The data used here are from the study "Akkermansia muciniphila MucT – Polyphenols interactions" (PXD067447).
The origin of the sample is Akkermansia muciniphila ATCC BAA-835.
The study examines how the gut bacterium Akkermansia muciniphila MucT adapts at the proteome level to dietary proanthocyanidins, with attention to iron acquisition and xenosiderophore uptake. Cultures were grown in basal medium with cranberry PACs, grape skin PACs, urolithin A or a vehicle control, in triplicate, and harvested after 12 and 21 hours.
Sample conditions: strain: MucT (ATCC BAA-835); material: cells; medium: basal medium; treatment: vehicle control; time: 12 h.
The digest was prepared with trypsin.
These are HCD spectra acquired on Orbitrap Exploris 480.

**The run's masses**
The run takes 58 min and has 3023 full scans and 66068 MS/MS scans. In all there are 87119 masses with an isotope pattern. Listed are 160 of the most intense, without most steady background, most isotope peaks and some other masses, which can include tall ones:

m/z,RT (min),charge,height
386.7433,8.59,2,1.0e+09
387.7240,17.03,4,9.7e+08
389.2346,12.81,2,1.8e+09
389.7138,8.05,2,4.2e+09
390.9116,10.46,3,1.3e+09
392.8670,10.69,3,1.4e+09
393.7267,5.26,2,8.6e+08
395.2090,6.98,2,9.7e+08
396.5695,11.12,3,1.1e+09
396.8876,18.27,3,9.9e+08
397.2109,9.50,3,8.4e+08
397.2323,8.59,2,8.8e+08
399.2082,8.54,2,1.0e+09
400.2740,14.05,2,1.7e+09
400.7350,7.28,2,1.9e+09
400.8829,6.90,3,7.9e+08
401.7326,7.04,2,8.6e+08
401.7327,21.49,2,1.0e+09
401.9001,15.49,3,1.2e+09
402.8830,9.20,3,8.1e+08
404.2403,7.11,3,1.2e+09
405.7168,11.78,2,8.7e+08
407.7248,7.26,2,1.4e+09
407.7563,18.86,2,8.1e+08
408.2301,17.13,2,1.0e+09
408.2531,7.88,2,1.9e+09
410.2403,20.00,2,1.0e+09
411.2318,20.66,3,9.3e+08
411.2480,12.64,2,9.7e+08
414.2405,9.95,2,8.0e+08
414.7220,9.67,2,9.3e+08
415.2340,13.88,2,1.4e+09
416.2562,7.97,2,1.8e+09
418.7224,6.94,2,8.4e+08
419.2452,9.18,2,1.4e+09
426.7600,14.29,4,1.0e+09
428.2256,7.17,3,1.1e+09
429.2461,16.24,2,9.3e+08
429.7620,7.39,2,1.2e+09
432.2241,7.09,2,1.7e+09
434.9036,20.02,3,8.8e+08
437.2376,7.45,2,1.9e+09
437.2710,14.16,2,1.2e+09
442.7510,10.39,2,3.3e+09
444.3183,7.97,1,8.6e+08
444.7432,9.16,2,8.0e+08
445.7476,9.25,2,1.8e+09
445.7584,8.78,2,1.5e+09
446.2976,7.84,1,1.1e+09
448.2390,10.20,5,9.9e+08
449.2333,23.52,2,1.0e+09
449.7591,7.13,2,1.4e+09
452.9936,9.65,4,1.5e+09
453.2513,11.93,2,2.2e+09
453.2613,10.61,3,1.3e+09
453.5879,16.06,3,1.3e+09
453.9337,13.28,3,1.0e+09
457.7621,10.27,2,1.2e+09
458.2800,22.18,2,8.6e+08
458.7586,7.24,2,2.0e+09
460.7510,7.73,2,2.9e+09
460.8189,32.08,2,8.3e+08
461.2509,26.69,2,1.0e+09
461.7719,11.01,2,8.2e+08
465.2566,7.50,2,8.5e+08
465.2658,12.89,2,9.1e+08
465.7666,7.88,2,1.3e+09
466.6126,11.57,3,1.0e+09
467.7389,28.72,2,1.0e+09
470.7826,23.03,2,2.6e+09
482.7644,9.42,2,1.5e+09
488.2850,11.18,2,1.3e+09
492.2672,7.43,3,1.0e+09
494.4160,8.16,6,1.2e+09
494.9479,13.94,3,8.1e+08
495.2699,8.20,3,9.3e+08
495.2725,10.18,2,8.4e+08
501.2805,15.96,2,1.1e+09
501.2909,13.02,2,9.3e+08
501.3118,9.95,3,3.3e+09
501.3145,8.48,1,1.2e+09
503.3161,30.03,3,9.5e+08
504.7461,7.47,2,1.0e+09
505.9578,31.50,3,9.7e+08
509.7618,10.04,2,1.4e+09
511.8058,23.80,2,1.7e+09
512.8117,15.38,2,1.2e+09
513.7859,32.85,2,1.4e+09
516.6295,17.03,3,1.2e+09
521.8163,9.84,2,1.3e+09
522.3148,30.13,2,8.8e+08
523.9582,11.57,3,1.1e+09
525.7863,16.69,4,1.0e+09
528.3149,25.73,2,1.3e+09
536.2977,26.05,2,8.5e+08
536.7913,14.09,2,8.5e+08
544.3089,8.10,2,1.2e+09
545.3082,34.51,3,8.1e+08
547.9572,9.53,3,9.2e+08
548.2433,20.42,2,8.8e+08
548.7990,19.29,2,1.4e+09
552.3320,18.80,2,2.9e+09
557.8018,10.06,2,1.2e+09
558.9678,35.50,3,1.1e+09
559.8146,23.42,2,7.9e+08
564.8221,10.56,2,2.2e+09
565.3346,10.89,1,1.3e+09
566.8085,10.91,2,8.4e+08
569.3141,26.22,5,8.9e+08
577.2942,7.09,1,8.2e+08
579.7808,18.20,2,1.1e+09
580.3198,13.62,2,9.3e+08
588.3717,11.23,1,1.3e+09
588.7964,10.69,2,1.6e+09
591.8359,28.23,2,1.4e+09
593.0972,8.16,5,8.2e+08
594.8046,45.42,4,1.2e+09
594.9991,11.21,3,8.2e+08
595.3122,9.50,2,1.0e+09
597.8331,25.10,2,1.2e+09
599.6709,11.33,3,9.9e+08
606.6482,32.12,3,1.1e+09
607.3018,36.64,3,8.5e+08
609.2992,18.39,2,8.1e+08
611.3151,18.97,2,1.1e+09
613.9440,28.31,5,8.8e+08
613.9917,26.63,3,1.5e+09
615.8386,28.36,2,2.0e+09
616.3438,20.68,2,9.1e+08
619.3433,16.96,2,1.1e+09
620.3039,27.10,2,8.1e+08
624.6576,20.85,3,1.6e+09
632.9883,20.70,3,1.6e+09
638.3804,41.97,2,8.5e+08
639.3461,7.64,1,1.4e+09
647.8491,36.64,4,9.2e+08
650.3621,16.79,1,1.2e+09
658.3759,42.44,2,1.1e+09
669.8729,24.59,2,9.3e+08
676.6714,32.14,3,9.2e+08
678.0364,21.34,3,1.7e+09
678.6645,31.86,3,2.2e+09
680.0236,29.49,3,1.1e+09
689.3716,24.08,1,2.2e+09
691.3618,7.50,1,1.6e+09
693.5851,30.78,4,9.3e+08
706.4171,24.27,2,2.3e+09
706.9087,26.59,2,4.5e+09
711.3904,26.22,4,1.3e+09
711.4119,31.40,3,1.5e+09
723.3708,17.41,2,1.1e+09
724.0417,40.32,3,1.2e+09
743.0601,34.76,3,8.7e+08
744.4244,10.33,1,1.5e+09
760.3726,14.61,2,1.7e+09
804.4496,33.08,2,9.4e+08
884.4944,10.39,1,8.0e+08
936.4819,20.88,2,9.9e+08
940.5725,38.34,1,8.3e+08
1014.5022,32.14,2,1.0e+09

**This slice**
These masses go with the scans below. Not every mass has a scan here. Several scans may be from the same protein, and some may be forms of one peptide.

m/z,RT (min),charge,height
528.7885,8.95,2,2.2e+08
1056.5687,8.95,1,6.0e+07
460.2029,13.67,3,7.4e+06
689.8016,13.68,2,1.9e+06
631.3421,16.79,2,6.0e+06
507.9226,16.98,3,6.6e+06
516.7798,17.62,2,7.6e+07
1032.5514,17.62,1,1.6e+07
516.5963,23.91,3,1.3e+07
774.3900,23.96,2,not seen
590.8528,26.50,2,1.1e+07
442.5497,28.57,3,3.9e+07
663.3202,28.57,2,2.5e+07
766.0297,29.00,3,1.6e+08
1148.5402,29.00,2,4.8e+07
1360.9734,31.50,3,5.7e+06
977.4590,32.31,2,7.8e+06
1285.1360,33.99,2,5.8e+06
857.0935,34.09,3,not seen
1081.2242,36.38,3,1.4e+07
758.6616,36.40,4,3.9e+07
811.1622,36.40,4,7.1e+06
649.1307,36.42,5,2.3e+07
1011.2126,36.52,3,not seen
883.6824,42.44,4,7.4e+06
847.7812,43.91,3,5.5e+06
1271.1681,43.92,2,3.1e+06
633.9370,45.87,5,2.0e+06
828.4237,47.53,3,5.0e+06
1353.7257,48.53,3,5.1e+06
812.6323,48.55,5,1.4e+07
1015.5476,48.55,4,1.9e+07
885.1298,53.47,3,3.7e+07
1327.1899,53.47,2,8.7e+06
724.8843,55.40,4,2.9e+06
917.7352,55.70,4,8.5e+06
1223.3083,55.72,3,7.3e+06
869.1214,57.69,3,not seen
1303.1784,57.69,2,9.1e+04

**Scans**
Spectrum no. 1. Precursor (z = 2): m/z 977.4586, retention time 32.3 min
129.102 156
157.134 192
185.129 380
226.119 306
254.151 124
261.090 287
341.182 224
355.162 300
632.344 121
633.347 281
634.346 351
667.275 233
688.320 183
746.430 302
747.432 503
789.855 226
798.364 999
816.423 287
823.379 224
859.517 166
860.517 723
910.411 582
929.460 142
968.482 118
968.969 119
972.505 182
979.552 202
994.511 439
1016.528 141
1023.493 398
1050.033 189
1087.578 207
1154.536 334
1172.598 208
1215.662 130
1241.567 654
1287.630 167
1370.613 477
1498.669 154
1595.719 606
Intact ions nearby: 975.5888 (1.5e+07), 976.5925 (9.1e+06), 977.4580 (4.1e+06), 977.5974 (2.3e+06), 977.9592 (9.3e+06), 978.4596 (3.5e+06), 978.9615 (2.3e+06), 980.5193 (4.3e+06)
Identified fragments:
  667.275 y6
  823.379 y7 +R
  910.411 y8 +S
  1023.493 y9 +L
  1154.536 y10 +M
  1241.567 y11 +S
  1370.613 y12 +E
  1498.669 y13 +Q
  1595.719 y14 +P
  798.364 y14^2+
  185.129 b2 +IA
  1287.630 b12
  789.855 y14-17^2+
  254.151 b3-18
  341.182 b4-18
  157.134 a2
  226.119 internal PQ
  355.162 internal PQE
First choice: IASSPQESMLSRPDFSMA
Confidence: confident, 99%
From: Uncharacterized protein (Amuc_0513, B2UNY1)

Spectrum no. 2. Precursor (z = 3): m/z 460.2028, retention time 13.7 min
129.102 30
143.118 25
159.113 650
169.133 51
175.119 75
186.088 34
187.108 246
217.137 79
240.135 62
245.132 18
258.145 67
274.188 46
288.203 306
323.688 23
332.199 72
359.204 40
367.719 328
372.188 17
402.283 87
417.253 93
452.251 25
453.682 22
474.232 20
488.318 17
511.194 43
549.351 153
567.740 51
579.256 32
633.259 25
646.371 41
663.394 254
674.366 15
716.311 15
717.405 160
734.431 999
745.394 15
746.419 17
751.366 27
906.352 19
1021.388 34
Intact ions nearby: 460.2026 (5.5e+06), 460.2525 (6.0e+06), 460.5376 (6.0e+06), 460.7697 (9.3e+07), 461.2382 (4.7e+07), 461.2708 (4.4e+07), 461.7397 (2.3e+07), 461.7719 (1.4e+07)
Identified fragments:
  579.256 y5
  716.311 y6 +H
  906.352 y8 +CS
  453.682 y8^2+
  1021.388 y9 +D
  511.194 y9^2+
  567.740 y10^2+ +I
  633.259 y11^2+ +M
  245.132 b2 +IM
  129.102 y1-18
  217.137 a2
First choice: IMIDCSHGNSC[Propionamide]K
Confidence: unlikely, 35%
From: Phospho-2-dehydro-3-deoxyheptonate aldolase (Amuc_0744, B2UQ45), if the peptide is right

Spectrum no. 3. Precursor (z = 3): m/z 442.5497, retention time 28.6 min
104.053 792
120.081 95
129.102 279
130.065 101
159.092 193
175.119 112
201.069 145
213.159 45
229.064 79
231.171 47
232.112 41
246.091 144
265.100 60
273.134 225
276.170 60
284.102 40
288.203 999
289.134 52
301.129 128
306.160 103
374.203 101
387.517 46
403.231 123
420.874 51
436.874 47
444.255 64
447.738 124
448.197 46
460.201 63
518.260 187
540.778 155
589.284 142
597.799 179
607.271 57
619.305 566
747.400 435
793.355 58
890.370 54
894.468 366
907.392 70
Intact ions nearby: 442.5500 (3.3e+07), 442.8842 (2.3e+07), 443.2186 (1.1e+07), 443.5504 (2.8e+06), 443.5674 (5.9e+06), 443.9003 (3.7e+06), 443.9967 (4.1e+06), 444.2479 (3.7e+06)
Identified fragments:
  175.119 y1 +R
  288.203 y2 +I
  403.231 y3 +D
  518.260 y4 +D
  619.305 y5 +T
  747.400 y6 +K
  374.203 y6^2+
  894.468 y7 +F
  447.738 y7^2+
  540.778 y8^2+ +W
  597.799 y9^2+ +N
  246.091 b2 +MN
  589.284 y9-17^2+
  229.064 b2-17
  436.874 precursor-17^3+
  273.134 internal NW-28
  276.170 internal FK
  301.129 internal NW
  448.197 internal NWF
  460.201 internal KTDD
  104.053 Imm-M
  120.081 Imm-F
  159.092 Imm-W
First choice: MNWFKTDDIR
Confidence: confident, 99%
From: Phospho-2-dehydro-3-deoxyheptonate aldolase (Amuc_0744, B2UQ45)

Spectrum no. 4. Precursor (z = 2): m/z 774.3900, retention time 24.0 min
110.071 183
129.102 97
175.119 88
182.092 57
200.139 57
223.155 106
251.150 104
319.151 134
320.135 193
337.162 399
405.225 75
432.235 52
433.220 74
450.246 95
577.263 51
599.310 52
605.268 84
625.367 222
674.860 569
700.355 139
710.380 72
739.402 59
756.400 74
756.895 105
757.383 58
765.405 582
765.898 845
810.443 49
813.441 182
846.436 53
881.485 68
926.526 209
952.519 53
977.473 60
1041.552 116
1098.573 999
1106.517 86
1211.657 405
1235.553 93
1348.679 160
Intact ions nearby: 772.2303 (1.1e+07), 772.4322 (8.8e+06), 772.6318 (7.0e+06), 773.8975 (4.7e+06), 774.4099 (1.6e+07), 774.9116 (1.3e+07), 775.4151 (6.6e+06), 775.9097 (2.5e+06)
Identified fragments:
  175.119 y1 +R
  846.436 y7
  977.473 y8 +M
  1106.517 y9 +E
  1235.553 y10 +E
  200.139 b2 +AK
First choice: AKLEEMLDEAKDR
Confidence: probable, 90%
From: Uncharacterized protein (Amuc_0513, B2UNY1)

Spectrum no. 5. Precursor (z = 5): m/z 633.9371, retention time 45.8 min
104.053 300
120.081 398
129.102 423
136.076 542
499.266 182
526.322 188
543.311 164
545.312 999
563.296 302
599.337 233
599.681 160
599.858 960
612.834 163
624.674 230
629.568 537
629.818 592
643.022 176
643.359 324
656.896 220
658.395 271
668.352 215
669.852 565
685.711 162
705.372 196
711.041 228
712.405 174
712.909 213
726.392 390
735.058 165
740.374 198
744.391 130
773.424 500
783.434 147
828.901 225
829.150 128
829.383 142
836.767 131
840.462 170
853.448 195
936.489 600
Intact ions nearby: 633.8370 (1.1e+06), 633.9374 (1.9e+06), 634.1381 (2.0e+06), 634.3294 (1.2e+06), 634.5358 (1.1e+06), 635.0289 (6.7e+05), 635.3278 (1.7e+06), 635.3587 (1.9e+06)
Identified fragments:
  545.312 y5
  658.395 y6 +I
  773.424 y7 +D
  936.489 y8 +Y
  526.322 b10^2+
  599.858 b11^2+ +F
  624.674 b17^3+
  668.352 b18^3+ +M
  711.041 b20^3+ +AG
  836.767 b23^3+ +VYD
  129.102 y1-18
  104.053 Imm-M
  120.081 Imm-F
  136.076 Imm-Y
First choice: RAERLGIAALFPKEMGMMAGVYDIPGIMK
Confidence: probable, 90%
From: Uncharacterized protein (Amuc_0513, B2UNY1)

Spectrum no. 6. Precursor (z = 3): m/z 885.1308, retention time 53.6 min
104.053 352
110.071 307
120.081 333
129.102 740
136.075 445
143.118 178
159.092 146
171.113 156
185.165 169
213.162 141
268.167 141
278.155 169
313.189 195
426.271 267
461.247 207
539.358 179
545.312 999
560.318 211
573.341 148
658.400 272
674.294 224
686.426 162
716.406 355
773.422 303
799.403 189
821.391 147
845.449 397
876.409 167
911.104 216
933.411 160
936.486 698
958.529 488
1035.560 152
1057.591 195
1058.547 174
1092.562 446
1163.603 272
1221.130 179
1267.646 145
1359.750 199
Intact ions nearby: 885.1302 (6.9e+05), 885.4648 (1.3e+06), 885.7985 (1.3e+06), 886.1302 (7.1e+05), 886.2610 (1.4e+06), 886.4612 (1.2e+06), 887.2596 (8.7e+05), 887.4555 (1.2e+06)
Compared with scan 5, the neutral mass is about 512.28 Da lighter. Shared peaks include that scan's y5, y6, y7 and y8.
Identified fragments:
  278.155 y2 +MK
  545.312 y5 +PGI
  658.400 y6 +I
  773.422 y7 +D
  936.486 y8 +Y
  1035.560 y9 +V
  1092.562 y10 +G
  1163.603 y11 +A
  171.113 b2 +LG
  426.271 b5 +IAA
  539.358 b6 +L
  686.426 b7 +F
  129.102 y1-18
  143.118 a2
  268.167 internal IPG
  313.189 internal GIAA
  104.053 Imm-M
  120.081 Imm-F
  136.075 Imm-Y
First choice: LGIAALFPKEMGMMAGVYDIPGIMK
Confidence: confident, 99%
From: Uncharacterized protein (Amuc_0513, B2UNY1)
Another precursor seems to contribute: MNIGVLNSGGDSPGLNAVIEGVVGAASR/3 at m/z 885.45, with y5 461.247, y6 560.318, y8 716.406, y9 845.449, y10 958.529

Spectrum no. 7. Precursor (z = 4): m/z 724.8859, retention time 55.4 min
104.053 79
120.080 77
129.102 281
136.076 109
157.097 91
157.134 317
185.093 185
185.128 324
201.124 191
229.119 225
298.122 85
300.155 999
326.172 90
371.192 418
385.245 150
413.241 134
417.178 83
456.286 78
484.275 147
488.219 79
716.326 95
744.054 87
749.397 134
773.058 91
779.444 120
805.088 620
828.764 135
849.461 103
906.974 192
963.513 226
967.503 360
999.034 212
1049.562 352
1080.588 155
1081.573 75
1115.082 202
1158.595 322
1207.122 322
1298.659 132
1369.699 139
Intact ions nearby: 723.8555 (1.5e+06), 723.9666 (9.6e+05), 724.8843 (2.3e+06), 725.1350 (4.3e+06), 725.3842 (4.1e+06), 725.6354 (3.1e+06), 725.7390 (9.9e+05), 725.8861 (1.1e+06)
Identified fragments:
  779.444 y6
  967.503 y8 +GM
  1080.588 y9 +L
  1298.659 y11 +SM
  1369.699 y12 +A
  749.397 y13^2+ +K
  849.461 y15^2+ +SI
  906.974 y16^2+ +D
  963.513 y17^2+ +L
  999.034 y18^2+ +A
  1049.562 y19^2+ +T
  1115.082 y20^2+ +M
  1158.595 y21^2+ +S
  1207.122 y22^2+ +P
  805.088 y22^3+
  828.764 y23^3+ +A
  185.128 b2 +IA
  300.155 b3 +D
  413.241 b4 +L
  484.275 b5 +A
  157.134 a2
  385.245 a4
  456.286 a5
  157.097 internal PS-28
  185.093 internal PS
  201.124 internal SI
  229.119 internal DL
  371.192 internal ADLA
  417.178 internal PSMT
  488.219 internal PSMTA
  104.053 Imm-M
  136.076 Imm-Y
First choice: IADLAPSMTALDSIKASMLGMYEKLAR
Confidence: probable, 90%
From: Uncharacterized protein (Amuc_0513, B2UNY1)

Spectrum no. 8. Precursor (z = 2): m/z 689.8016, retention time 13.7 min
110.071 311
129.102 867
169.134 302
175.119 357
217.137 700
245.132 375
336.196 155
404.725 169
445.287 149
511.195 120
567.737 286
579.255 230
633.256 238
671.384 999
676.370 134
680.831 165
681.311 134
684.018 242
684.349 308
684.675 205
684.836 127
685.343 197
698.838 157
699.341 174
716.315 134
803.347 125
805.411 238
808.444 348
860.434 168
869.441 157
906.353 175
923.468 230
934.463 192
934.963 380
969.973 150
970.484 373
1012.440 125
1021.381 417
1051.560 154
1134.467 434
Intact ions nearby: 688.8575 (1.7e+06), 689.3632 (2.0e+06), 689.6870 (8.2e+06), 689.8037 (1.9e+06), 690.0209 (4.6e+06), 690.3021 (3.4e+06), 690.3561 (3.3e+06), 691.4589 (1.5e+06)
Identified fragments:
  579.255 y5
  716.315 y6 +H
  803.347 y7 +S
  906.353 y8 +C
  1021.381 y9 +D
  511.195 y9^2+
  1134.467 y10 +I
  567.737 y10^2+
  633.256 y11^2+ +M
  245.132 b2 +IM
  129.102 y1-18
  217.137 a2
  110.071 Imm-H
First choice: IMIDCSHGNSC[Propionamide]K
Confidence: likely, 70%
From: Phospho-2-dehydro-3-deoxyheptonate aldolase (Amuc_0744, B2UQ45), if the peptide is right

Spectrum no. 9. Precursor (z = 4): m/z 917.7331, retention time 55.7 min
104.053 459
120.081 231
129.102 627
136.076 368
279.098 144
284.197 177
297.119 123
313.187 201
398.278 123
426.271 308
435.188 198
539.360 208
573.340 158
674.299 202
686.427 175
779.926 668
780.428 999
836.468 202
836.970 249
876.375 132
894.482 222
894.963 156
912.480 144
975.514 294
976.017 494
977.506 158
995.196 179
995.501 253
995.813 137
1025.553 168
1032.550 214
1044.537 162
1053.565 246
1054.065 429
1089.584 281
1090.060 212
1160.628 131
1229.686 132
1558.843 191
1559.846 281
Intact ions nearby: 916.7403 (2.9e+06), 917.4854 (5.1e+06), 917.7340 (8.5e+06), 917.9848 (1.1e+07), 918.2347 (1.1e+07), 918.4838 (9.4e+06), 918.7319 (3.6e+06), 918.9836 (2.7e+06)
Identified fragments:
  1032.550 y9
  1558.843 y14
  779.926 y14^2+
  836.468 y15^2+ +I
  975.514 y17^2+ +YD
  1053.565 y19^2+ +GV
  284.197 b3 +LGI
  426.271 b5 +AA
  539.360 b6 +L
  686.427 b7 +F
  129.102 y1-18
  398.278 a5
  313.187 internal GIAA
  435.188 internal GVYD
  674.299 internal PKEMGM
  104.053 Imm-M
  120.081 Imm-F
  136.076 Imm-Y
  780.428 y14^2+ isotope
  836.970 y15^2+ isotope
  976.017 y17^2+ isotope
  1054.065 y19^2+ isotope
  1559.846 y14 isotope
First choice: LGIAALFPKEMGMMAGVYDIPGIMKSVQNLNMVK with an M+1 precursor
Confidence: probable, 90%
From: Uncharacterized protein (Amuc_0513, B2UNY1)

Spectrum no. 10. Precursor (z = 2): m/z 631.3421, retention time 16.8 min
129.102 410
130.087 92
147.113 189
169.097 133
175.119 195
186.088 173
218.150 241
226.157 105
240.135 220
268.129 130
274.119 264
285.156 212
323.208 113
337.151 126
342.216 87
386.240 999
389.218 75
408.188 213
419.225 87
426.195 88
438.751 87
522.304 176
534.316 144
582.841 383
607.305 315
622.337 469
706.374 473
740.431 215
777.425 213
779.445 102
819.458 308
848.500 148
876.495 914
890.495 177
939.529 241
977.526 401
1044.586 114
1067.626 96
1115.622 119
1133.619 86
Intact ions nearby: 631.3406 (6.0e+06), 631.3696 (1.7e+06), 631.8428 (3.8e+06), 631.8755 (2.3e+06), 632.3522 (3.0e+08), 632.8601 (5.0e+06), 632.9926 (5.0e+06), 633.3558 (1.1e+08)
Identified fragments:
  147.113 y1 +K
  419.225 y4 +TGN
  607.305 y6 +ST
  706.374 y7 +V
  819.458 y8 +I
  890.495 y9 +A
  977.526 y10 +S
  1133.619 y12 +GV
  186.088 b2 +QG
  285.156 b3 +V
  129.102 y1-18
  130.087 y1-17
  268.129 b3-17
  426.195 b5-17
  622.337 precursor-18^2+
First choice: QGVSAIVSTTGNK
Confidence: confident, 99%
From: Phospho-2-dehydro-3-deoxyheptonate aldolase (Amuc_0744, B2UQ45)

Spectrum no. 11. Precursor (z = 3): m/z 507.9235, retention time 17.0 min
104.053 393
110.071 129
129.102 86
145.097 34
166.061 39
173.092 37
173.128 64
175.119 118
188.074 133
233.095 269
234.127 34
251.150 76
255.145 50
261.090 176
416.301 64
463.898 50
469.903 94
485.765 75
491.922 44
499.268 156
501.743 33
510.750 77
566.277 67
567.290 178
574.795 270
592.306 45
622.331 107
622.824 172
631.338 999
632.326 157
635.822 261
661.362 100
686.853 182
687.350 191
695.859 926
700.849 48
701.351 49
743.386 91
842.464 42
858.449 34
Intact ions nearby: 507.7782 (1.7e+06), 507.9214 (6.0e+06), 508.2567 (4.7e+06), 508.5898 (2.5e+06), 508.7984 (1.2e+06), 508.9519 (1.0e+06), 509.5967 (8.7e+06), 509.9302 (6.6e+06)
Identified fragments:
  416.301 y3 +RLK
  574.795 y9^2+
  631.338 y10^2+ +I
  695.859 y11^2+ +E
  261.090 b2 +ME
  129.102 y1-18
  566.277 y9-17^2+
  622.331 y10-18^2+
  622.824 y10-17^2+
  686.853 y11-18^2+
  687.350 y11-17^2+
  233.095 a2
  104.053 Imm-M
First choice: MEISRENMDRLK
Confidence: probable, 90%
From: Uncharacterized protein (Amuc_0513, B2UNY1)

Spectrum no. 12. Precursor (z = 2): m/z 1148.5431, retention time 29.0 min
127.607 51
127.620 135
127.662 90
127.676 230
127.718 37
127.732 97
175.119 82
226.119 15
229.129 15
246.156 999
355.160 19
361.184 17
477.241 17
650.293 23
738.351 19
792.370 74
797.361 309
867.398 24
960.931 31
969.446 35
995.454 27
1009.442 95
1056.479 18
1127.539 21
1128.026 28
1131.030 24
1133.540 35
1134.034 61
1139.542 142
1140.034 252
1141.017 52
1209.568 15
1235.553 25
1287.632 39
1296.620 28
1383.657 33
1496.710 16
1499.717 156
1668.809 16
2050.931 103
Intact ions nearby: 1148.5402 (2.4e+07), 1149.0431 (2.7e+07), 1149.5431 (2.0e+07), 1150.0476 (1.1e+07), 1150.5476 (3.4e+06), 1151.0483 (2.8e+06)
Relative to scan 1, this peptide measures about 342.17 Da heavier. The peaks in common include scan 1's b12. Shifted by that mass, divided by the ion's charge: that scan's y6 to 1009.442 (y9 here), y10 to 1496.710 (y13 here), y14^2+ to 969.446 (y17^2+ here).
Identified fragments:
  175.119 y1 +R
  246.156 y2 +A
  361.184 y3 +D
  650.293 y6 +SMA
  797.361 y7 +F
  1009.442 y9 +PD
  1496.710 y13
  792.370 y14^2+ +S
  969.446 y17^2+ +PQE
  1056.479 y19^2+ +SS
  1287.632 b12
  1499.717 b14 +PD
  2050.931 b19
  229.129 y2-17
  1235.553 y11-17
  960.931 y17-17^2+
  1139.542 precursor-18^2+
  1140.034 precursor-17^2+
  226.119 internal PQ
  355.160 internal PQE
First choice: IASSPQESMLSRPDFSMADAR
Confidence: confident, 99%
From: Uncharacterized protein (Amuc_0513, B2UNY1)

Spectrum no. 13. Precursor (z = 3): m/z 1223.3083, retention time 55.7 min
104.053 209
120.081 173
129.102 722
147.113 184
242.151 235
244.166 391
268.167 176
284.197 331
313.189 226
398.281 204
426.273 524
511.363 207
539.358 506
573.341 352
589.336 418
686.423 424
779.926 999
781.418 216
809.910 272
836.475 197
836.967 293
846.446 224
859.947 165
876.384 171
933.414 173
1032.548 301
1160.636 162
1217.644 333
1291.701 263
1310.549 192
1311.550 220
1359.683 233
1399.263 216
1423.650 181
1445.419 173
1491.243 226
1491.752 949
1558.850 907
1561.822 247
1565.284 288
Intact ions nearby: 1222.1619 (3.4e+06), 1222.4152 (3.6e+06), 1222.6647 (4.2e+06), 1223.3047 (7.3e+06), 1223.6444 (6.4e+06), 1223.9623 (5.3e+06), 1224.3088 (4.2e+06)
Identified fragments:
  147.113 y1 +K
  846.446 y7
  1032.548 y9 +SV
  1160.636 y10 +K
  1291.701 y11 +M
  1558.850 y14 +PGI
  779.926 y14^2+
  836.475 y15^2+ +I
  1491.243 y27^2+
  284.197 b3 +LGI
  426.273 b5 +AA
  539.358 b6 +L
  686.423 b7 +F
  1561.822 b15
  809.910 b16^2+ +G
  129.102 y1-18
  511.363 a6
  242.151 internal GIA
  268.167 internal IPG
  313.189 internal GIAA
  104.053 Imm-M
  120.081 Imm-F
  1491.752 y27^2+ isotope
First choice: LGIAALFPKEMGMMAGVYDIPGIMKSVQNLNMVK with an M+1 precursor
Confidence: probable, 90%
From: Uncharacterized protein (Amuc_0513, B2UNY1)

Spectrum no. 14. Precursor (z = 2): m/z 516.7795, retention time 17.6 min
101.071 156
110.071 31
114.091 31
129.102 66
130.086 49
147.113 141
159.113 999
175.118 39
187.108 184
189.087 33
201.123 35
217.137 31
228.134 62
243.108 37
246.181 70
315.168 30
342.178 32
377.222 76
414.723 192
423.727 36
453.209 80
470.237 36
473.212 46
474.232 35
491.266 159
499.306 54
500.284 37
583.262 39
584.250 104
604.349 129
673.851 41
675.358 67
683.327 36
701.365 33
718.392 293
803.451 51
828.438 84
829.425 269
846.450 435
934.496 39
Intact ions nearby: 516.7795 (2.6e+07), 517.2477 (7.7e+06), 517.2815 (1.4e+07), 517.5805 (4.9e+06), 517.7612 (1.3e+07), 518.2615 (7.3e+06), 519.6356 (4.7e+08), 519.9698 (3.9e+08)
Identified fragments:
  147.113 y1 +K
  246.181 y2 +V
  377.222 y3 +M
  491.266 y4 +N
  604.349 y5 +L
  718.392 y6 +N
  846.450 y7 +Q
  423.727 y7^2+
  187.108 b2 +SV
  315.168 b3 +Q
  129.102 y1-18
  130.086 y1-17
  701.365 y6-17
  829.425 y7-17
  159.113 a2
  228.134 internal VQ
  243.108 internal QN
  342.178 internal VQN
  470.237 internal QNLN
  101.071 Imm-Q
First choice: SVQNLNMVK
Confidence: confident, 99%
From: Uncharacterized protein (Amuc_0513, B2UNY1)

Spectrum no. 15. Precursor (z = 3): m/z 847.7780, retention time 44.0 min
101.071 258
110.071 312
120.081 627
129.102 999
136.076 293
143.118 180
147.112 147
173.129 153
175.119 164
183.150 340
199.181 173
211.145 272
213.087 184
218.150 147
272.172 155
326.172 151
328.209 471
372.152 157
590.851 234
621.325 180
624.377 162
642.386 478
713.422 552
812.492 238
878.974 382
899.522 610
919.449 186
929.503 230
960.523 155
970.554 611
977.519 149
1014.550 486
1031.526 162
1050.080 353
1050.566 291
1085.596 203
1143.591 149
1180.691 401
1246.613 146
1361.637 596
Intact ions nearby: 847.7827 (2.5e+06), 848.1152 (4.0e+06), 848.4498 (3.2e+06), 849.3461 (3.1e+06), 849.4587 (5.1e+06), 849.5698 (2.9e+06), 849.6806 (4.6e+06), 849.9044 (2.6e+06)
Identified fragments:
  147.112 y1 +K
  218.150 y2 +A
  642.386 y6
  713.422 y7 +A
  812.492 y8 +V
  899.522 y9 +S
  970.554 y10 +A
  1180.691 y12 +PL
  590.851 y12^2+
  878.974 y18^2+
  929.503 y19^2+ +T
  1014.550 y21^2+ +GL
  1050.080 y22^2+ +A
  1085.596 y23^2+ +A
  372.152 b4
  1361.637 b15
  129.102 y1-18
  624.377 y6-18
  977.519 y20-17^2+
  101.071 a2
  183.150 internal PL-28
  211.145 internal PL
  213.087 internal PD
  326.172 internal PDL
First choice: AGQDAAGLTPAASLDPLASVAPDLVAK and a sodium ion in place of a proton (+21.982 Da), position not fixed by the fragments
Confidence: probable, 90%
From: Uncharacterized protein (Amuc_0513, B2UNY1)

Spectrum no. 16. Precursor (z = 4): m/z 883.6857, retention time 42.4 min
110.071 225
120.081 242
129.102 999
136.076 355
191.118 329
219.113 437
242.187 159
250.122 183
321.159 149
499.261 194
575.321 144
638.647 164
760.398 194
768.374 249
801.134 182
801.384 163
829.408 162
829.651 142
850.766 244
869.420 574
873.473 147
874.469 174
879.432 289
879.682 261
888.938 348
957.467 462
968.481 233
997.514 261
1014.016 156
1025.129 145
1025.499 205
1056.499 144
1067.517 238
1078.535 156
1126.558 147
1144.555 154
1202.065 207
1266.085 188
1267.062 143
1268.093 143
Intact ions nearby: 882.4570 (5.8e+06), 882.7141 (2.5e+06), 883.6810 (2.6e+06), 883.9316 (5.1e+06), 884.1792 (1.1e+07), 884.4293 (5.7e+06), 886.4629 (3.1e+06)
Identified fragments:
  250.122 y2 +CK
  321.159 y3 +A
  768.374 y7
  869.420 y8 +T
  997.514 y9 +K
  499.261 y9^2+
  1126.558 y10 +E
  888.938 y16^2+
  957.467 y17^2+ +H
  638.647 y17^3+
  1014.016 y18^2+ +L
  1078.535 y19^2+ +E
  801.384 y21^3+ +DM
  1266.085 y22^2+ +E
  1067.517 y28^3+
  219.113 b2 +AF
  575.321 b5 +LKD
  760.398 b7 +AN
  1268.093 b22^2+
  129.102 y1-18
  1056.499 b19-18^2+
  191.118 a2
  879.432 precursor-17^4+
  242.187 internal LK
  110.071 Imm-H
  120.081 Imm-F
  136.076 Imm-Y
  879.682 precursor-17^4+ isotope
First choice: AFLKDANLQEDMELHGMVSLYEKTYNGLACK
Confidence: confident, 99%
From: Uncharacterized protein (Amuc_0513, B2UNY1)

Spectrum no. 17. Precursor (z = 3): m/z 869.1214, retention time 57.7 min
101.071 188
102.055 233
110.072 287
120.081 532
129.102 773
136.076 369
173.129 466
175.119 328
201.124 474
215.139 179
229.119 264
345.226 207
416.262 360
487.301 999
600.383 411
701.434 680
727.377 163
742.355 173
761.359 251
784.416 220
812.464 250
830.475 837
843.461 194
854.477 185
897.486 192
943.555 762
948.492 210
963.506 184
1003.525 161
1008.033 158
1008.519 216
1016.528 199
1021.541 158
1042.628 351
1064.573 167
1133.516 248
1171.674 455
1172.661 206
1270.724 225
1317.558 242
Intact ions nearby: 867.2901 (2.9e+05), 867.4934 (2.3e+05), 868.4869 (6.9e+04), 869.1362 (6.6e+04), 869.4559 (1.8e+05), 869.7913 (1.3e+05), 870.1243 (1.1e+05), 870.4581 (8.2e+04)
Identified fragments:
  175.119 y1 +R
  345.226 y3 +AV
  416.262 y4 +A
  487.301 y5 +A
  600.383 y6 +L
  701.434 y7 +T
  830.475 y8 +E
  943.555 y9 +L
  1042.628 y10 +V
  1171.674 y11 +E
  1270.724 y12 +V
  201.124 b2 +SI
  761.359 b7
  812.464 y8-18
  173.129 a2
  215.139 internal IT
  229.119 internal VE
  101.071 Imm-Q
  102.055 Imm-E
First choice: SITDQCIGWETTVEVLETLAAAVR
Confidence: probable, 90%
From: Phospho-2-dehydro-3-deoxyheptonate aldolase (Amuc_0744, B2UQ45)

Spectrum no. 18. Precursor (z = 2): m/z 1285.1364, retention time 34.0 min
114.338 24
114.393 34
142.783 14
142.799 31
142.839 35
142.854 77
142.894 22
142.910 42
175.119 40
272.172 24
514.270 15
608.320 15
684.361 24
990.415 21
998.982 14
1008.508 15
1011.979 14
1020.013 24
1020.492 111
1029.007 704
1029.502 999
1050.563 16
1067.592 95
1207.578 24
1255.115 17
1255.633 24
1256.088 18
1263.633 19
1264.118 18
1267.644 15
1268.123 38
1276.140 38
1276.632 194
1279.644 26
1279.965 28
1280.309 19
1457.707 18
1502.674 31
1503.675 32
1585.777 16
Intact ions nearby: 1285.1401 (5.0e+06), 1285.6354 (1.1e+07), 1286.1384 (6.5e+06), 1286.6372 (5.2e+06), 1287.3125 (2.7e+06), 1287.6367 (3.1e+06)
Identified fragments:
  175.119 y1 +R
  684.361 y6
  1067.592 y9 +INR
  1029.007 y17^2+
  1502.674 b13
  1050.563 y9-17
  1020.492 y17-17^2+
  1276.140 precursor-18^2+
  1029.502 y17^2+ isotope
  1503.675 b13 isotope
First choice: GLINDPFMNHTFDINRGLHMAR
Confidence: possible, 60%
From: Phospho-2-dehydro-3-deoxyheptonate aldolase (Amuc_0744, B2UQ45), if the peptide is right

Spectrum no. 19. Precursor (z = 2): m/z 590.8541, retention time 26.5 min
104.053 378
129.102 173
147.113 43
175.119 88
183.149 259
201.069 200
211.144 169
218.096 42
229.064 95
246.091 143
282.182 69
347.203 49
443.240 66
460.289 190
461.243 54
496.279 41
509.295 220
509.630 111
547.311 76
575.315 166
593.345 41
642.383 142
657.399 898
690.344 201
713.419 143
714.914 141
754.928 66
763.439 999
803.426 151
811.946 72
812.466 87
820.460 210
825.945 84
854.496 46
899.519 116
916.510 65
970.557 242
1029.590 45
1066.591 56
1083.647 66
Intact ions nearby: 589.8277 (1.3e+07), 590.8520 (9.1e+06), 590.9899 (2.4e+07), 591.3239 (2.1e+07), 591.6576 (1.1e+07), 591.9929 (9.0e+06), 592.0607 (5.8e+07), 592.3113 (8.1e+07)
Relative to scan 15, the neutral mass is about 1360.62 Da lighter. The peaks in common include that scan's y1, y6, y7, y9 and y10.
Identified fragments:
  147.113 y1 +K
  642.383 y6
  713.419 y7 +A
  899.519 y9 +SV
  970.557 y10 +A
  1083.647 y11 +L
  211.144 b2 +PL
  282.182 b3 +A
  129.102 y1-18
  183.149 a2
First choice: PLASVAPDLVAK
Confidence: confident, 99%
From: Uncharacterized protein (Amuc_0513, B2UNY1)

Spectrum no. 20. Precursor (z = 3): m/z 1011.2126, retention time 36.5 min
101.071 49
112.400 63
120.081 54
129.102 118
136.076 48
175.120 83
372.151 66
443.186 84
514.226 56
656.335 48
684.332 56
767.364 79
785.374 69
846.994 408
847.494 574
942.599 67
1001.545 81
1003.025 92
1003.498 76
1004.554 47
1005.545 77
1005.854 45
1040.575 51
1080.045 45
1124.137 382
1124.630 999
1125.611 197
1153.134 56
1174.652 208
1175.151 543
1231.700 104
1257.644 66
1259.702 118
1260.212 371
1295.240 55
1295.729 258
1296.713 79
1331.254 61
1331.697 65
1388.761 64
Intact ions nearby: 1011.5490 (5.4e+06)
Against scan 15, this peptide measures about 490.30 Da heavier. The peaks in common include scan 15's b4. Shifted by that mass, divided by the ion's charge: that scan's y18^2+ to 1124.137 (y22^2+ here), y19^2+ to 1174.652 (y23^2+ here), y21^2+ to 1259.702 (y25^2+ here), y22^2+ to 1295.240 (y26^2+ here).
Identified fragments:
  175.120 y1 +R
  942.599 y8
  846.994 y16^2+
  1004.554 y19^2+ +SLD
  1124.137 y22^2+ +PAA
  1174.652 y23^2+ +T
  1259.702 y25^2+ +GL
  1295.240 y26^2+ +A
  372.151 b4
  443.186 b5 +A
  514.226 b6 +A
  684.332 b8 +GL
  785.374 b9 +T
  1040.575 y9-17
  767.364 b9-18
  101.071 a2
  656.335 a8
  1005.545 precursor-17^3+
  847.494 y16^2+ isotope
  1124.630 y22^2+ isotope
  1175.151 y23^2+ isotope
First choice: AGQDAAGLTPAASLDPLASVAPDLVAKRAER
Confidence: probable, 90%
From: Uncharacterized protein (Amuc_0513, B2UNY1)

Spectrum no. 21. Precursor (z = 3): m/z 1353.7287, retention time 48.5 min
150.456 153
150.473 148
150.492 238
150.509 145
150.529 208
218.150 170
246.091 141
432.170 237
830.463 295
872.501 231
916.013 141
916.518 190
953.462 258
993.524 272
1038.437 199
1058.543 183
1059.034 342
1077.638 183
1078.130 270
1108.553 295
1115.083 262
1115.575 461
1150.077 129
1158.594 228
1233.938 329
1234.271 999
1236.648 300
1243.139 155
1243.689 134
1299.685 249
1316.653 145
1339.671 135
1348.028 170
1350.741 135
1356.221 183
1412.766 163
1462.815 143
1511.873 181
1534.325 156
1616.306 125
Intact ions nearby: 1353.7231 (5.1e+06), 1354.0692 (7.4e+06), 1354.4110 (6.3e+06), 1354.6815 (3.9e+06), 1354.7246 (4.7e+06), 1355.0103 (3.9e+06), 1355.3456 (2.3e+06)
Identified fragments:
  218.150 y2 +AK
  830.463 y8
  993.524 y9 +Y
  1108.553 y10 +D
  1236.648 y11 +K
  1462.815 y13 +LI
  872.501 y16^2+ +PAI
  916.013 y17^2+ +S
  246.091 b2 +MN
  432.170 b3 +W
  1038.437 b8
  953.462 b15^2+
  1115.083 b18^2+ +PLI
  1158.594 b19^2+ +S
  1150.077 b19-17^2+
  916.518 y17^2+ isotope
  1115.575 b18^2+ isotope
First choice: MNWFKTDDIRIQDIEPLISPAILIKDYPATTEIAK
Confidence: probable, 90%
From: Phospho-2-dehydro-3-deoxyheptonate aldolase (Amuc_0744, B2UQ45)

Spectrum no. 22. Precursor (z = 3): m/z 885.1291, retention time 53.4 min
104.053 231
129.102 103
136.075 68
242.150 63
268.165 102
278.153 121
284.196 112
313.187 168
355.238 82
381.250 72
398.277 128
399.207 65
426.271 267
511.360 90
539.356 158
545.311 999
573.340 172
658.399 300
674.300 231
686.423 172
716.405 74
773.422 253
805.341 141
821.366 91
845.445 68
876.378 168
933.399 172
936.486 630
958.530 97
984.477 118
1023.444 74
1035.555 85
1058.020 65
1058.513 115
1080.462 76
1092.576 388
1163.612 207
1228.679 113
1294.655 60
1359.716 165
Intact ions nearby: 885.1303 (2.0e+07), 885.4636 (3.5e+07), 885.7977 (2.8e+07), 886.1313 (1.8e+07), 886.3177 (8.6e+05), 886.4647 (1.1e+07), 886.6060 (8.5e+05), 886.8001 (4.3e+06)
The same precursor as scan 6 and at about the same time. Shared peaks include scan 6's y2, y5, y6, y7, y8, y9, y10 and y11.
Identified fragments:
  278.153 y2 +MK
  545.311 y5 +PGI
  658.399 y6 +I
  773.422 y7 +D
  936.486 y8 +Y
  1035.555 y9 +V
  1092.576 y10 +G
  1163.612 y11 +A
  1294.655 y12 +M
  984.477 y18^2+
  1058.020 y19^2+ +F
  284.196 b3 +LGI
  355.238 b4 +A
  426.271 b5 +A
  539.356 b6 +L
  686.423 b7 +F
  1228.679 b12
  1359.716 b13 +M
  129.102 y1-18
  398.277 a5
  511.360 a6
  242.150 internal GIA
  268.165 internal IPG
  313.187 internal GIAA
  381.250 internal IPGI
  399.207 internal PGIM
  674.300 internal PKEMGM
  104.053 Imm-M
  136.075 Imm-Y
  1058.513 y19^2+ isotope
First choice: LGIAALFPKEMGMMAGVYDIPGIMK
Confidence: confident, 99%
From: Uncharacterized protein (Amuc_0513, B2UNY1)

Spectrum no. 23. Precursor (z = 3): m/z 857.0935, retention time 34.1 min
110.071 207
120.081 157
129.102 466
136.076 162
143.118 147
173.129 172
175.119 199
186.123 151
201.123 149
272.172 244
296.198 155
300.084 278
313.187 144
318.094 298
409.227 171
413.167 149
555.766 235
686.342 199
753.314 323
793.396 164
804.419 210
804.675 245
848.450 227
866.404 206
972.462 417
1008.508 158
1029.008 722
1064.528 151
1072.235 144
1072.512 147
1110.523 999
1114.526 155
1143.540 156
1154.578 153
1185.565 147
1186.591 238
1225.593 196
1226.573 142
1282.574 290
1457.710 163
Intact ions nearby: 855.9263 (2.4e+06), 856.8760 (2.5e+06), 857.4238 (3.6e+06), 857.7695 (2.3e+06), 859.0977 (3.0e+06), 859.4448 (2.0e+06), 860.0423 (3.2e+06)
Identified fragments:
  175.119 y1 +R
  1029.008 y17^2+
  1143.540 y19^2+ +ND
  143.118 a2
  110.071 Imm-H
  120.081 Imm-F
First choice: GLINDPFMNHTFDINRGLHMAR
Confidence: possible, 60%
From: Phospho-2-dehydro-3-deoxyheptonate aldolase (Amuc_0744, B2UQ45), if the peptide is right

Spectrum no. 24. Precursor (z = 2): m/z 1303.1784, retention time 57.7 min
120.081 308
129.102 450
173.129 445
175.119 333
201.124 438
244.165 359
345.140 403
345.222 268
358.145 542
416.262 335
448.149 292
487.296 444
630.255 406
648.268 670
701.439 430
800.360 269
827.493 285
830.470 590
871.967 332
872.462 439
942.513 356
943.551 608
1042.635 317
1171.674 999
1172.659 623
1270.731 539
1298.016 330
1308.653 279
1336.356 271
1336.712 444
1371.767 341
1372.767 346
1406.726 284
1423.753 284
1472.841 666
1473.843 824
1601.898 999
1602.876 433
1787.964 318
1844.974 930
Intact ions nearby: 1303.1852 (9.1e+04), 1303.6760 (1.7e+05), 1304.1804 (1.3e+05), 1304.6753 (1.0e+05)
Same neutral mass as scan 17, in a different charge state and at about the same time. Recurring here: scan 17's y4, y5, y7, y8, y9, y10, y11 and y12.
Identified fragments:
  175.119 y1 +R
  345.222 y3 +AV
  416.262 y4 +A
  487.296 y5 +A
  701.439 y7 +TL
  830.470 y8 +E
  943.551 y9 +L
  1042.635 y10 +V
  1171.674 y11 +E
  1270.731 y12 +V
  1371.767 y13 +T
  1472.841 y14 +T
  1601.898 y15 +E
  1787.964 y16 +W
  1844.974 y17 +G
  201.124 b2 +SI
  648.268 b6
  630.255 b6-18
  800.360 b8-18
  173.129 a2
  345.140 internal TDQ
  448.149 internal TDQC
  1372.767 y13 isotope
  1473.843 y14 isotope
First choice: SITDQCIGWETTVEVLETLAAAVR
Confidence: probable, 90%
From: Phospho-2-dehydro-3-deoxyheptonate aldolase (Amuc_0744, B2UQ45)

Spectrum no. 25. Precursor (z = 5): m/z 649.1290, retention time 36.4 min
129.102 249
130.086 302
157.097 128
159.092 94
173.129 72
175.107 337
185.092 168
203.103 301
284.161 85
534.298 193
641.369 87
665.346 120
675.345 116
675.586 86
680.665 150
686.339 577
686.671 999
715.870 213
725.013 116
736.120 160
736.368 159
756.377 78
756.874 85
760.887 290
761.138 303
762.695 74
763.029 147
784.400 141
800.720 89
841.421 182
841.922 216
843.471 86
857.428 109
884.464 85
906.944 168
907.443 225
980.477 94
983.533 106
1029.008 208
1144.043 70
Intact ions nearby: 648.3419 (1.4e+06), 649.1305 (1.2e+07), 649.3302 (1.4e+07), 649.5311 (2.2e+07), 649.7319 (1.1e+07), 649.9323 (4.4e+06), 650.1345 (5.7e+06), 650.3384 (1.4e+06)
Identified fragments:
  534.298 y9^2+
  665.346 y11^2+ +FD
  715.870 y12^2+ +T
  784.400 y13^2+ +H
  841.421 y14^2+ +N
  906.944 y15^2+ +M
  980.477 y16^2+ +F
  1029.008 y17^2+ +P
  686.339 y17^3+
  762.695 y19^3+ +ND
  203.103 b2 +TT
  843.471 b8
  185.092 b2-18
  284.161 b3-18
  175.107 a2
  129.102 internal VG-28
  157.097 internal VG
  159.092 Imm-W
  686.671 y17^3+ isotope
  763.029 y19^3+ isotope
  841.922 y14^2+ isotope
  907.443 y15^2+ isotope
First choice: TTVGWKGLINDPFMNHTFDINRGLHMAR
Confidence: probable, 90%
From: Phospho-2-dehydro-3-deoxyheptonate aldolase (Amuc_0744, B2UQ45)

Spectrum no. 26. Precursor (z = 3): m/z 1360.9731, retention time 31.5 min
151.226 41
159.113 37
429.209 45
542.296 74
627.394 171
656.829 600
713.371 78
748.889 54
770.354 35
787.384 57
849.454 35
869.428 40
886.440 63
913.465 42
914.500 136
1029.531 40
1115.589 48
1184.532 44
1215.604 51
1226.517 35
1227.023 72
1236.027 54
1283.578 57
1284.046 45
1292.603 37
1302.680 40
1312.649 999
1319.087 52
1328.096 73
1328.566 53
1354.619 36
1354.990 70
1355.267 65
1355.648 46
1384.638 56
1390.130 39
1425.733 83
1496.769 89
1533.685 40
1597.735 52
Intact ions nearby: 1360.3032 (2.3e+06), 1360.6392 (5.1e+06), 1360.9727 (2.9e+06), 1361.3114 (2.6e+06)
Identified fragments:
  627.394 y5
  914.500 y8 +ASE
  1029.531 y9 +D
  1215.604 y11 +GE
  1312.649 y12 +P
  656.829 y12^2+
  1425.733 y13 +I
  713.371 y13^2+
  1496.769 y14 +A
  748.889 y14^2+
  913.465 y17^2+ +ESI
  429.209 b4
  542.296 b5 +L
  787.384 b7 +NM
  886.440 b8 +V
  1115.589 b10 +KT
  770.354 b7-17
  1284.046 b24-18^2+
  159.113 a2
First choice: SVQNLNMVKTW[Oxidation]SSCSSGEDADESIAIPGEDASEPVQRK
Confidence: probable, 85%
From: a variant or close relative of Uncharacterized protein (Amuc_0513, B2UNY1)

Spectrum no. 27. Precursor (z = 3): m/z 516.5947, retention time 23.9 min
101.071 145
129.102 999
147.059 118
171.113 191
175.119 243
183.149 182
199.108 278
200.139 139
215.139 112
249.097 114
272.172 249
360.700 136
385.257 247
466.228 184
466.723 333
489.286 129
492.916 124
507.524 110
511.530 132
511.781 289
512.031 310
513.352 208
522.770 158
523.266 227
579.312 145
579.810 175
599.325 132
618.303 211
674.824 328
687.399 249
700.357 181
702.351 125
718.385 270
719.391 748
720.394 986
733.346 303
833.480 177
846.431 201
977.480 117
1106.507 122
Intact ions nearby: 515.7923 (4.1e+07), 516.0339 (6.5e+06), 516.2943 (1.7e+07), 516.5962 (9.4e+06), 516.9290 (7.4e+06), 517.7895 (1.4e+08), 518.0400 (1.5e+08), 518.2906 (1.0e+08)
Same neutral mass as scan 4, at another charge and at about the same time. Shared peaks include scan 4's b2, y1, y7, y8 and y9.
Identified fragments:
  175.119 y1 +R
  733.346 y6
  846.431 y7 +L
  977.480 y8 +M
  1106.507 y9 +E
  674.824 y11^2+ +LE
  492.916 y12^3+ +K
  200.139 b2 +AK
  702.351 b6
First choice: AKLEEMLDEAKDR
Confidence: confident, 99%
From: Uncharacterized protein (Amuc_0513, B2UNY1)

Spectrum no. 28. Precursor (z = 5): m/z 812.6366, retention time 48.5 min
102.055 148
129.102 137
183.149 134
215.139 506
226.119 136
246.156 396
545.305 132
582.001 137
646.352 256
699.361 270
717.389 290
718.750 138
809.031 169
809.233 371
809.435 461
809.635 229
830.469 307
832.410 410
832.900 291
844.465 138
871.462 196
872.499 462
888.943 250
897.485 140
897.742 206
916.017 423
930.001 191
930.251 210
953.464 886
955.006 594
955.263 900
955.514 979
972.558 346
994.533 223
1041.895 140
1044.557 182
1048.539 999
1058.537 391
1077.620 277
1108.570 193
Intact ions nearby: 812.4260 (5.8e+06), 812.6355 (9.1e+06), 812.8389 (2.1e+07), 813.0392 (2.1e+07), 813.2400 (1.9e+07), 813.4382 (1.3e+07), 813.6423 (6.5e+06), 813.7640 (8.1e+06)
Same neutral mass as scan 21, in a different charge state and at about the same time. The peaks in common include scan 21's b15^2+, y8, y10, y16^2+ and y17^2+.
Identified fragments:
  830.469 y8
  1108.570 y10 +DY
  872.499 y16^2+
  582.001 y16^3+
  916.017 y17^2+ +S
  972.558 y18^2+ +I
  1077.620 y20^2+ +PL
  718.750 y20^3+
  832.410 b13^2+
  888.943 b14^2+ +I
  953.464 b15^2+ +E
  1058.537 b17^2+ +PL
  129.102 y1-18
  809.031 precursor-18^5+
  809.233 precursor-17^5+
  102.055 Imm-E
  809.435 precursor-17^5+ isotope
  809.635 precursor-17^5+ 2nd isotope
First choice: MNWFKTDDIRIQDIEPLISPAILIKDYPATTEIAK
Confidence: possible, 60%
From: Phospho-2-dehydro-3-deoxyheptonate aldolase (Amuc_0744, B2UQ45), if the peptide is right

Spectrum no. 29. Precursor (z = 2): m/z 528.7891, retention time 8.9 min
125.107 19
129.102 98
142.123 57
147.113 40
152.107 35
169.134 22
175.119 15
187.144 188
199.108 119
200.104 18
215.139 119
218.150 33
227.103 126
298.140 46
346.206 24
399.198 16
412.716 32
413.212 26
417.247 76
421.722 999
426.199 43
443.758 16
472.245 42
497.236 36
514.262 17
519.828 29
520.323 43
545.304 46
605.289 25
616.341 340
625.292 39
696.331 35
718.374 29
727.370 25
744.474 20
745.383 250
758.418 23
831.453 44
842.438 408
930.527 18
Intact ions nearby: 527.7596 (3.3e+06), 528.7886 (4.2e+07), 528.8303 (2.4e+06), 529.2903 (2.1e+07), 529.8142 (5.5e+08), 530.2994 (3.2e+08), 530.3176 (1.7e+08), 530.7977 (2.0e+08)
Identified fragments:
  147.113 y1 +K
  218.150 y2 +A
  346.206 y3 +Q
  417.247 y4 +A
  545.304 y5 +Q
  616.341 y6 +A
  745.383 y7 +E
  842.438 y8 +P
  421.722 y8^2+
  472.245 y9^2+ +T
  215.139 b2 +LT
  129.102 y1-18
  727.370 y7-18
  412.716 y8-18^2+
  413.212 y8-17^2+
  187.144 a2
  199.108 internal TP
  200.104 internal AQ
  227.103 internal PE
  298.140 internal PEA
  399.198 internal AQAQ
  426.199 internal PEAQ
  497.236 internal PEAQA
  625.292 internal PEAQAQ
First choice: LTPEAQAQAK
Confidence: confident, 99%
From: Uncharacterized protein (Amuc_0513, B2UNY1)

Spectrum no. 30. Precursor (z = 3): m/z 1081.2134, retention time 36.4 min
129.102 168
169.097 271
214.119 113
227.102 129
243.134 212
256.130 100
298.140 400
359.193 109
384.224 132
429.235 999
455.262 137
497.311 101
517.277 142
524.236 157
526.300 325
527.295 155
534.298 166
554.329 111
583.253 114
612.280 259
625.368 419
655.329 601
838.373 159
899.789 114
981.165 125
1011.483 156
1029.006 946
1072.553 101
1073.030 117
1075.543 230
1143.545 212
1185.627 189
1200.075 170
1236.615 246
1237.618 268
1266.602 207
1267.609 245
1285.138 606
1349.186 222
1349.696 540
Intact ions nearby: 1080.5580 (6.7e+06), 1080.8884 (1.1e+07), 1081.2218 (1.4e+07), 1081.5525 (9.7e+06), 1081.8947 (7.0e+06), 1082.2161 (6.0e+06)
Identified fragments:
  534.298 y9^2+
  1029.006 y17^2+
  1143.545 y19^2+ +ND
  1200.075 y20^2+ +I
  1285.138 y22^2+ +GL
  1349.186 y23^2+ +K
  359.193 b4
  1185.627 b11
  527.295 b10-17^2+
  1075.543 precursor-17^3+
  1349.696 y23^2+ isotope
First choice: TTVGWKGLINDPFMNHTFDINRGLHMAR
Confidence: probable, 90%
From: Phospho-2-dehydro-3-deoxyheptonate aldolase (Amuc_0744, B2UQ45)
Another precursor seems to contribute: AAALQAVPAEKTPVSPAEEIPASPAGMPEPAEL/3 at m/z 1080.56, with b3 214.119, y4 429.235, b5 455.262, b6 526.300, b7 625.368, y6 655.329, y10 1011.483, y13 1266.602

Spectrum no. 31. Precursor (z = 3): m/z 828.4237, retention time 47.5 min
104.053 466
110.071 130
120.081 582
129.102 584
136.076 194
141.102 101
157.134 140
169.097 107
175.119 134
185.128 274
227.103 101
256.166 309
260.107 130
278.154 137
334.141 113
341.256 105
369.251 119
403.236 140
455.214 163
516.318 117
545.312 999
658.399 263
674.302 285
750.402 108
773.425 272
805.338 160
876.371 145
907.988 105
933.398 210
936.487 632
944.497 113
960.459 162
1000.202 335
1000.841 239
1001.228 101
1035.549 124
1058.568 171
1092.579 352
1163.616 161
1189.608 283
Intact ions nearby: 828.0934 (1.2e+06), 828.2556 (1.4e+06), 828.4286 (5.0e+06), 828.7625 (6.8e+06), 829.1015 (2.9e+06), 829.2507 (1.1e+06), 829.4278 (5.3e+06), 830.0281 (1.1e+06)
Compared with scan 22, this peptide measures about 170.12 Da lighter. Recurring here: scan 22's y2, y5, y6, y7, y8, y9, y10 and y11. Shifted by that mass: scan 22's b4 to 185.128 (b2 here), b7 to 516.318 (b5 here), b12 to 1058.568 (b10 here), b13 to 1189.608 (b11 here).
Identified fragments:
  278.154 y2 +MK
  545.312 y5 +PGI
  658.399 y6 +I
  773.425 y7 +D
  936.487 y8 +Y
  1035.549 y9 +V
  1092.579 y10 +G
  1163.616 y11 +A
  185.128 b2 +IA
  256.166 b3 +A
  369.251 b4 +L
  516.318 b5 +F
  1058.568 b10
  1189.608 b11 +M
  129.102 y1-18
  157.134 a2
  341.256 a4
  260.107 internal MAG
  403.236 internal AALF
  674.302 internal PKEMGM
  104.053 Imm-M
  120.081 Imm-F
  136.076 Imm-Y
First choice: IAALFPKEMGMMAGVYDIPGIMK
Confidence: confident, 99%
From: Uncharacterized protein (Amuc_0513, B2UNY1)

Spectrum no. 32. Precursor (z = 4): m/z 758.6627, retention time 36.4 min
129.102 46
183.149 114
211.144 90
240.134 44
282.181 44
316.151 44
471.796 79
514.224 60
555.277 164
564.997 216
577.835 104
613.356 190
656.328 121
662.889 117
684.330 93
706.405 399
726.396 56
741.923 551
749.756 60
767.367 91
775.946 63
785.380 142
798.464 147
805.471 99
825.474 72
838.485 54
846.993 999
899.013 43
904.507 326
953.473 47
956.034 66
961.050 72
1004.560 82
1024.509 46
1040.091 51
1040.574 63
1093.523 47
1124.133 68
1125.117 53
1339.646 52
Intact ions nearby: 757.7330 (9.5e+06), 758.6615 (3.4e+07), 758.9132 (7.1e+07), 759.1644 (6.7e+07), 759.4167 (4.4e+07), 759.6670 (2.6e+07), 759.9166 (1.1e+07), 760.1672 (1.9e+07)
Same neutral mass as scan 20, in a different charge state and at about the same time. Shared peaks include scan 20's b6, b8, b9, y16^2+, y19^2+ and y22^2+.
Identified fragments:
  471.796 y8^2+
  577.835 y10^2+ +PD
  613.356 y11^2+ +A
  662.889 y12^2+ +V
  706.405 y13^2+ +S
  741.923 y14^2+ +A
  798.464 y15^2+ +L
  846.993 y16^2+ +P
  564.997 y16^3+
  904.507 y17^2+ +D
  961.050 y18^2+ +L
  1004.560 y19^2+ +S
  1040.091 y20^2+ +A
  1124.133 y22^2+ +PA
  749.756 y22^3+
  514.224 b6
  684.330 b8 +GL
  785.380 b9 +T
  953.473 b11 +PA
  1024.509 b12 +A
  1339.646 b15 +SLD
  1040.574 y9-17
  838.485 y16-17^2+
  767.367 b9-18
  1093.523 b13-18
  183.149 internal PL-28
  211.144 internal PL
  240.134 internal PAA
  282.181 internal PLA
  316.151 internal SLD
  555.277 internal PAASLD
First choice: AGQDAAGLTPAASLDPLASVAPDLVAKRAER
Confidence: confident, 99%
From: Uncharacterized protein (Amuc_0513, B2UNY1)

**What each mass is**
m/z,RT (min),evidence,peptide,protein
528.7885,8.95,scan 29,LTPEAQAQAK,Uncharacterized protein (B2UNY1)
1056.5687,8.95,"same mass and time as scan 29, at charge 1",LTPEAQAQAK,Uncharacterized protein (B2UNY1)
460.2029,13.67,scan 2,IMIDCSHGNSC[Propionamide]K (only a guess),"Phospho-2-dehydro-3-deoxyheptonate aldolase (B2UQ45), if the peptide is right"
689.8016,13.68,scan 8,IMIDCSHGNSC[Propionamide]K (uncertain),"Phospho-2-dehydro-3-deoxyheptonate aldolase (B2UQ45), if the peptide is right"
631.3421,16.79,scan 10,QGVSAIVSTTGNK,Phospho-2-dehydro-3-deoxyheptonate aldolase (B2UQ45)
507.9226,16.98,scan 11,MEISRENMDRLK,Uncharacterized protein (B2UNY1)
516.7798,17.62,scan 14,SVQNLNMVK,Uncharacterized protein (B2UNY1)
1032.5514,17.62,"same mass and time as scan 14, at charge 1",SVQNLNMVK,Uncharacterized protein (B2UNY1)
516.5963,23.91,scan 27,AKLEEMLDEAKDR,Uncharacterized protein (B2UNY1)
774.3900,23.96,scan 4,AKLEEMLDEAKDR,Uncharacterized protein (B2UNY1)
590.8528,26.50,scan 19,PLASVAPDLVAK,Uncharacterized protein (B2UNY1)
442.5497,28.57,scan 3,MNWFKTDDIR,Phospho-2-dehydro-3-deoxyheptonate aldolase (B2UQ45)
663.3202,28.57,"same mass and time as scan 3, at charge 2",MNWFKTDDIR,Phospho-2-dehydro-3-deoxyheptonate aldolase (B2UQ45)
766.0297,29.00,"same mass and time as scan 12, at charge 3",IASSPQESMLSRPDFSMADAR,Uncharacterized protein (B2UNY1)
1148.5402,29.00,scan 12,IASSPQESMLSRPDFSMADAR,Uncharacterized protein (B2UNY1)
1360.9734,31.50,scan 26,SVQNLNMVKTW[Oxidation]SSCSSGEDADESIAIPGEDASEPVQRK,a variant or close relative of Uncharacterized protein (B2UNY1)
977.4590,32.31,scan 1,IASSPQESMLSRPDFSMA,Uncharacterized protein (B2UNY1)
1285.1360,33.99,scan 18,GLINDPFMNHTFDINRGLHMAR (uncertain),"Phospho-2-dehydro-3-deoxyheptonate aldolase (B2UQ45), if the peptide is right"
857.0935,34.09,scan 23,GLINDPFMNHTFDINRGLHMAR (uncertain),"Phospho-2-dehydro-3-deoxyheptonate aldolase (B2UQ45), if the peptide is right"
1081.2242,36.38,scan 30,TTVGWKGLINDPFMNHTFDINRGLHMAR,Phospho-2-dehydro-3-deoxyheptonate aldolase (B2UQ45)
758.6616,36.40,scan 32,AGQDAAGLTPAASLDPLASVAPDLVAKRAER,Uncharacterized protein (B2UNY1)
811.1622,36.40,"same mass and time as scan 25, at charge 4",TTVGWKGLINDPFMNHTFDINRGLHMAR,Phospho-2-dehydro-3-deoxyheptonate aldolase (B2UQ45)
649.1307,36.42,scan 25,TTVGWKGLINDPFMNHTFDINRGLHMAR,Phospho-2-dehydro-3-deoxyheptonate aldolase (B2UQ45)
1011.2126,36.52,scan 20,AGQDAAGLTPAASLDPLASVAPDLVAKRAER,Uncharacterized protein (B2UNY1)
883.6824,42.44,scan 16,AFLKDANLQEDMELHGMVSLYEKTYNGLACK,Uncharacterized protein (B2UNY1)
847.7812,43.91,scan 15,"AGQDAAGLTPAASLDPLASVAPDLVAK, carrying a sodium ion in place of a proton (+21.982 Da) at an undetermined site",Uncharacterized protein (B2UNY1)
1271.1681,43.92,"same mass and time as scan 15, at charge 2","AGQDAAGLTPAASLDPLASVAPDLVAK and a sodium ion in place of a proton (+21.982 Da), position not fixed by the fragments",Uncharacterized protein (B2UNY1)
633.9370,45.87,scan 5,RAERLGIAALFPKEMGMMAGVYDIPGIMK,Uncharacterized protein (B2UNY1)
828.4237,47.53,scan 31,IAALFPKEMGMMAGVYDIPGIMK,Uncharacterized protein (B2UNY1)
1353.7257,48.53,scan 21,MNWFKTDDIRIQDIEPLISPAILIKDYPATTEIAK,Phospho-2-dehydro-3-deoxyheptonate aldolase (B2UQ45)
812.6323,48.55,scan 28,MNWFKTDDIRIQDIEPLISPAILIKDYPATTEIAK (uncertain),"Phospho-2-dehydro-3-deoxyheptonate aldolase (B2UQ45), if the peptide is right"
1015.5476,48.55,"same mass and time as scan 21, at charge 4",MNWFKTDDIRIQDIEPLISPAILIKDYPATTEIAK,Phospho-2-dehydro-3-deoxyheptonate aldolase (B2UQ45)
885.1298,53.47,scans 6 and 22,LGIAALFPKEMGMMAGVYDIPGIMK,Uncharacterized protein (B2UNY1)
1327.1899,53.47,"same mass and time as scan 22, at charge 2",LGIAALFPKEMGMMAGVYDIPGIMK,Uncharacterized protein (B2UNY1)
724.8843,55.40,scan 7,IADLAPSMTALDSIKASMLGMYEKLAR,Uncharacterized protein (B2UNY1)
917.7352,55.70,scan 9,LGIAALFPKEMGMMAGVYDIPGIMKSVQNLNMVK with an M+1 precursor,Uncharacterized protein (B2UNY1)
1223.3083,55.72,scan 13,LGIAALFPKEMGMMAGVYDIPGIMKSVQNLNMVK with an M+1 precursor,Uncharacterized protein (B2UNY1)
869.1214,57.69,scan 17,SITDQCIGWETTVEVLETLAAAVR,Phospho-2-dehydro-3-deoxyheptonate aldolase (B2UQ45)
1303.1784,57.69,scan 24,SITDQCIGWETTVEVLETLAAAVR,Phospho-2-dehydro-3-deoxyheptonate aldolase (B2UQ45)

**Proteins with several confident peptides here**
- Scans 1, 4, 5, 6, 7, 9, 11, 12, 13, 14, 15, 16, 19, 20, 22, 26, 27, 29, 31 and 32: 16 peptides of Uncharacterized protein (Amuc_0513, B2UNY1) or of its close relatives.
- Scans 3, 10, 17, 21, 24, 25 and 30: 5 peptides of Phospho-2-dehydro-3-deoxyheptonate aldolase (Amuc_0744, B2UQ45). These scans cover residues 1-35, 101-128, 216-228 and 323-346 of its 355 residues. Scans 2, 8, 18, 23 and 28 may belong here too.